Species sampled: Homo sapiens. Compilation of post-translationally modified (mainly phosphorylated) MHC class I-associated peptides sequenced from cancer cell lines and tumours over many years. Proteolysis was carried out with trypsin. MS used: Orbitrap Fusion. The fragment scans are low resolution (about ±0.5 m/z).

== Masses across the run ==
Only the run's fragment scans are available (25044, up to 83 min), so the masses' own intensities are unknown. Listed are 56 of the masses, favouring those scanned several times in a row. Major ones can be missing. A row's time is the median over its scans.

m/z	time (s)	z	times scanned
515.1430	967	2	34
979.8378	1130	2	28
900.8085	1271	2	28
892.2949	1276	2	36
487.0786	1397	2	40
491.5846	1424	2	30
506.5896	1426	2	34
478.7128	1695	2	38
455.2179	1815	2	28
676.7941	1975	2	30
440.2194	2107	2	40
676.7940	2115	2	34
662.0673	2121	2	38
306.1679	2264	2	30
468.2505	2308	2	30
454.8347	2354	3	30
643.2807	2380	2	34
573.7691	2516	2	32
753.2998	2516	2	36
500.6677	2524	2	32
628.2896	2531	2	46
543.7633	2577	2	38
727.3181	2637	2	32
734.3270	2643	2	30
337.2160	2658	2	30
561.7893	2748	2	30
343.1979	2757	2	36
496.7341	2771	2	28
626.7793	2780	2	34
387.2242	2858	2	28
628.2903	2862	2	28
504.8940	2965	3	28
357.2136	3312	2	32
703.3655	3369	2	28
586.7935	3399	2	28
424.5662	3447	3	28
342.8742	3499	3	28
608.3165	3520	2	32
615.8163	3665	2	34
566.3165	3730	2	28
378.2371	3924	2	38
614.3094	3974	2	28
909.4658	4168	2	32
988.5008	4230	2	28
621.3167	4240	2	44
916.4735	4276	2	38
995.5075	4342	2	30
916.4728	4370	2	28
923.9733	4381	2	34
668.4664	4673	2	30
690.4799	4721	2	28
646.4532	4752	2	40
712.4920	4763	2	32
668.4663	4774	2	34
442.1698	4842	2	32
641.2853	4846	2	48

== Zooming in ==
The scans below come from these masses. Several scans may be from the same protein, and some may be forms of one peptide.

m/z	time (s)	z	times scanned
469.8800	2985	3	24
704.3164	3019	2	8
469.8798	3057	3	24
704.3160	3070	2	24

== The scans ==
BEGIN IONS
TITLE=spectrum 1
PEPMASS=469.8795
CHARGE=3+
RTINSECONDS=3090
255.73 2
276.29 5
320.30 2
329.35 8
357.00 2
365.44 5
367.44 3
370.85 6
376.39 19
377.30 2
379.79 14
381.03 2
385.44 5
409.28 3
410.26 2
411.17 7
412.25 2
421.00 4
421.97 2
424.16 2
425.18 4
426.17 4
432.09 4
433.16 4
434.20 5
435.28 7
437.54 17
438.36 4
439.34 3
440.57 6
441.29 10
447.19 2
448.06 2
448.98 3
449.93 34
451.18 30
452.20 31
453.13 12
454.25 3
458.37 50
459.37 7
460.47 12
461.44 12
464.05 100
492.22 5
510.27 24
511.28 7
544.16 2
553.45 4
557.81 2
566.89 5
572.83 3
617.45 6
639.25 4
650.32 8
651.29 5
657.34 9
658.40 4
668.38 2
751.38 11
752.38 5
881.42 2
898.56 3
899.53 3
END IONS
Top candidate: HSDAVFT[Dehydrated]DNYTR
Match confidence: favoured
Lower-ranked matches: HSDAVFTD[Dehydrated]NYTR (outside chance)
The peaks do not settle the modification site.
Marked peaks, taking the likeliest candidate: 276.29 y2, 553.45 y4, 668.38 y5, 751.38 y6, 376.39 y6++, 898.56 y7, 449.93 y7++, 411.17 b4, 510.27 b5, 657.34 b6, 650.32 y5-H2O, 464.05 precursor-H2O+++, 412.25 b4 isotope, 511.28 b5 isotope, 658.40 b6 isotope, 752.38 y6 isotope

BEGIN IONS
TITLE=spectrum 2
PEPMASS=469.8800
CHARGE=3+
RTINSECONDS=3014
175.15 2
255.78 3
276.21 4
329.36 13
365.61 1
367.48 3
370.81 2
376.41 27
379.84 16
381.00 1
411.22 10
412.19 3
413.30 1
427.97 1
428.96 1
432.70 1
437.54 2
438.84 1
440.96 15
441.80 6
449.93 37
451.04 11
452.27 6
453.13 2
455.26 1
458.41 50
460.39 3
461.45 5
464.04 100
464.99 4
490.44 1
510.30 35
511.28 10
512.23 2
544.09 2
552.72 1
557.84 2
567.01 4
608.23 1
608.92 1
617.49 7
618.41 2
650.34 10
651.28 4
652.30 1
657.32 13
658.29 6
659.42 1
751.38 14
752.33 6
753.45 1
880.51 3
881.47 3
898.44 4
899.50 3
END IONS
Top candidate: HSDAVFT[Dehydrated]DNYTR
Match confidence: uncertain
Lower-ranked matches: HSDAVFTD[Dehydrated]NYTR (uncertain)
The peaks do not settle the modification site.
Marked peaks, taking the likeliest candidate: 175.15 y1, 276.21 y2, 751.38 y6, 376.41 y6++, 898.44 y7, 449.93 y7++, 411.22 b4, 510.30 b5, 255.78 b5++, 657.32 b6, 329.36 b6++, 567.01 b10++, 617.49 b11++, 650.34 y5-H2O, 880.51 y7-H2O, 440.96 y7-H2O++, 464.04 precursor-H2O+++, 412.19 b4 isotope, 511.28 b5 isotope, 658.29 b6 isotope, 752.33 y6 isotope, 899.50 y7 isotope

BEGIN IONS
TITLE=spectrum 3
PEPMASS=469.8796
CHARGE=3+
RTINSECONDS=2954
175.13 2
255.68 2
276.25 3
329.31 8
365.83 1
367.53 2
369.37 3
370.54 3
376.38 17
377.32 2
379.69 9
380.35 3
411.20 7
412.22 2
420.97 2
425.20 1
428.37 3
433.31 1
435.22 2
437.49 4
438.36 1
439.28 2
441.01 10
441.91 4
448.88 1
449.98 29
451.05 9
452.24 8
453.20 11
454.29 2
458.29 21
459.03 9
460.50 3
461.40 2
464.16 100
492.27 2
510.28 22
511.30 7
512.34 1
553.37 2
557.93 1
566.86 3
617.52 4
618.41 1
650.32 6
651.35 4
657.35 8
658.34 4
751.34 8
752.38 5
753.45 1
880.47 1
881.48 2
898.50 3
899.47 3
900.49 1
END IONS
Top candidate: HSDAVFTD[Dehydrated]NYTR
Match confidence: favoured
Lower-ranked matches: HSDAVFT[Dehydrated]DNYTR (outside chance)
The peaks do not settle the modification site.
Marked peaks, taking the likeliest candidate: 276.25 y2, 439.28 y3, 553.37 y4, 650.32 y5, 751.34 y6, 376.38 y6++, 898.50 y7, 449.98 y7++, 411.20 b4, 510.28 b5, 255.68 b5++, 657.35 b6, 329.31 b6++, 379.69 b7++, 428.37 b8++, 566.86 b10++, 617.52 b11++, 441.01 y7-H2O++, 464.16 precursor-H2O+++, 412.22 b4 isotope, 511.30 b5 isotope, 658.34 b6 isotope, 752.38 y6 isotope

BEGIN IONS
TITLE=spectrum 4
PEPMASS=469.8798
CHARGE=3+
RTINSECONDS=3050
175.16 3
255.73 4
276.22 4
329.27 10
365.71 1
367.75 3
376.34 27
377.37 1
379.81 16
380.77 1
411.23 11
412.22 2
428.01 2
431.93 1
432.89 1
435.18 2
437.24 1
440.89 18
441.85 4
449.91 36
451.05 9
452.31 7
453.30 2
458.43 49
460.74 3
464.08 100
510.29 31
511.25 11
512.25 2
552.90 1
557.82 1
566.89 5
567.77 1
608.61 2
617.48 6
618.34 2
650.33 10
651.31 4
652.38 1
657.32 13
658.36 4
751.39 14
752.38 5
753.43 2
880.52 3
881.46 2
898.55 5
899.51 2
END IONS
Top candidate: HSDAVFTD[Dehydrated]NYTR
Match confidence: favoured
Lower-ranked matches: HSDAVFT[Dehydrated]DNYTR (outside chance)
The peaks do not settle the modification site.
Marked peaks, taking the likeliest candidate: 175.16 y1, 276.22 y2, 650.33 y5, 751.39 y6, 376.34 y6++, 898.55 y7, 449.91 y7++, 411.23 b4, 510.29 b5, 255.73 b5++, 657.32 b6, 329.27 b6++, 379.81 b7++, 566.89 b10++, 617.48 b11++, 880.52 y7-H2O, 440.89 y7-H2O++, 464.08 precursor-H2O+++, 412.22 b4 isotope, 511.25 b5 isotope, 651.31 y5 isotope, 658.36 b6 isotope, 752.38 y6 isotope, 899.51 y7 isotope

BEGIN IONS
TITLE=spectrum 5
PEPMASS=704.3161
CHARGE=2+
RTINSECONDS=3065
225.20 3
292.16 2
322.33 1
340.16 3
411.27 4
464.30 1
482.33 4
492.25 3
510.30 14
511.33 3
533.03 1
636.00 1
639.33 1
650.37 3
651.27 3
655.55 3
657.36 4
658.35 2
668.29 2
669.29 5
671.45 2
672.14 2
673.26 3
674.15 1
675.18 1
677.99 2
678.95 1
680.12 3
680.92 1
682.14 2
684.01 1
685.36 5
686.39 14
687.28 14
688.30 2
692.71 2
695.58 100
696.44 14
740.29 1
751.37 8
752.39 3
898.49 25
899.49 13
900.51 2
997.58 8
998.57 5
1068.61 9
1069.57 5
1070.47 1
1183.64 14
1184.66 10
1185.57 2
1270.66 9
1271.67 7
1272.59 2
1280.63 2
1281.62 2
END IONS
Top candidate: HSDAVFT[Dehydrated]DNYTR
Match confidence: favoured
Lower-ranked matches: none in contention
Marked peaks: 668.29 y5, 751.37 y6, 898.49 y7, 997.58 y8, 1068.61 y9, 1183.64 y10, 1270.66 y11, 225.20 b2, 340.16 b3, 411.27 b4, 510.30 b5, 657.36 b6, 650.37 y5-H2O, 492.25 b5-H2O, 639.33 b6-H2O, 482.33 a5, 695.58 precursor-H2O++, 511.33 b5 isotope, 658.35 b6 isotope, 752.39 y6 isotope, 899.49 y7 isotope, 998.57 y8 isotope, 1069.57 y9 isotope, 1184.66 y10 isotope, 1271.67 y11 isotope

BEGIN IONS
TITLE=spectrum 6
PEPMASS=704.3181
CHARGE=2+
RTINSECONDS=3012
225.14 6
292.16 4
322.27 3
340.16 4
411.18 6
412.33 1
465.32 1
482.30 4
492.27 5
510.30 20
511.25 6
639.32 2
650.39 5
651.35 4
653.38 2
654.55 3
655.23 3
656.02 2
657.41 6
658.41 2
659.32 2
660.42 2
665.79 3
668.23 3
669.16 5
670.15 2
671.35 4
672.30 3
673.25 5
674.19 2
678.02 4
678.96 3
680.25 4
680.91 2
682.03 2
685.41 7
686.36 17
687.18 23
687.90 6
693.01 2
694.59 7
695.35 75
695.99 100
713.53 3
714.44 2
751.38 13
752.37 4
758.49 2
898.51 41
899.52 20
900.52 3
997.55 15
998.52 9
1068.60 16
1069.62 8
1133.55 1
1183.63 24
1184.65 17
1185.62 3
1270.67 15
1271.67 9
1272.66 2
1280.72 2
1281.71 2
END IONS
Top candidate: HSDAVFTDNYT[Dehydrated]R
Match confidence: uncertain
Lower-ranked matches: HSDAVFT[Dehydrated]DNYTR (outside chance); HSDAVFTD[Dehydrated]NYTR (outside chance)
The peaks do not settle the modification site.
Marked peaks, taking the likeliest candidate: 650.39 y5, 751.38 y6, 898.51 y7, 997.55 y8, 1068.60 y9, 1183.63 y10, 1270.67 y11, 225.14 b2, 340.16 b3, 411.18 b4, 510.30 b5, 657.41 b6, 758.49 b7, 322.27 b3-H2O, 492.27 b5-H2O, 1133.55 b10-NH3, 482.30 a5, 695.35 precursor-H2O++, 412.33 b4 isotope, 511.25 b5 isotope, 658.41 b6 isotope, 752.37 y6 isotope, 899.52 y7 isotope, 998.52 y8 isotope, 1069.62 y9 isotope, 1184.65 y10 isotope, 1271.67 y11 isotope

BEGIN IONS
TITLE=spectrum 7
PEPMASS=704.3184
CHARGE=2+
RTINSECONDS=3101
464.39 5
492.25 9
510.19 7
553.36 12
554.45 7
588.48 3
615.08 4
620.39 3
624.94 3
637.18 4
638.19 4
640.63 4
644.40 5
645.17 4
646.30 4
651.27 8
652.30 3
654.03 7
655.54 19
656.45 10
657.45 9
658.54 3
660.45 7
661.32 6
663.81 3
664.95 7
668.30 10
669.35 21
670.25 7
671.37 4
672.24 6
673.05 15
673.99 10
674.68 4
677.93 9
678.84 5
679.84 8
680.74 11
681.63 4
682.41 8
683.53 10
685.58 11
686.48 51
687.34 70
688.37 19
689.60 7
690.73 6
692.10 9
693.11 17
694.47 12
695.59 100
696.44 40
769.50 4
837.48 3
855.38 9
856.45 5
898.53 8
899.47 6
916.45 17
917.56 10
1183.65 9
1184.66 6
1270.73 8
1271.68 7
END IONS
Top candidate: HSD[Dehydrated]AVFTDNYTR
Match confidence: favoured
Lower-ranked matches: HS[Dehydrated]DAVFTDNYTR (outside chance); HSDAVFT[Dehydrated]DNYTR (outside chance)
The peaks do not settle the modification site.
Marked peaks, taking the likeliest candidate: 553.36 y4, 668.30 y5, 769.50 y6, 916.45 y7, 1183.65 y10, 1270.73 y11, 492.25 b5, 855.38 b8, 651.27 y5-NH3, 898.53 y7-H2O, 837.48 b8-H2O, 695.59 precursor-H2O++, 652.30 y5-NH3 isotope, 856.45 b8 isotope, 917.56 y7 isotope, 1184.66 y10 isotope, 1271.68 y11 isotope

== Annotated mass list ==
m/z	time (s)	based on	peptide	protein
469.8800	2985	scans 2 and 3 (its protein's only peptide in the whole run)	HSDAVFTD[Dehydrated]NYTR (site uncertain)	VIP (rests on one peptide)
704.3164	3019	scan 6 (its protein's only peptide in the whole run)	HSDAVFTDNYT[Dehydrated]R (site uncertain)	VIP (rests on one peptide)
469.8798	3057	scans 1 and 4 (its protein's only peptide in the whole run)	HSDAVFT[Dehydrated]DNYTR (site uncertain)	VIP (rests on one peptide)
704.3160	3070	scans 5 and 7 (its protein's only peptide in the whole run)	HSDAVFT[Dehydrated]DNYTR (uncertain)	VIP, if the peptide is right (rests on one peptide)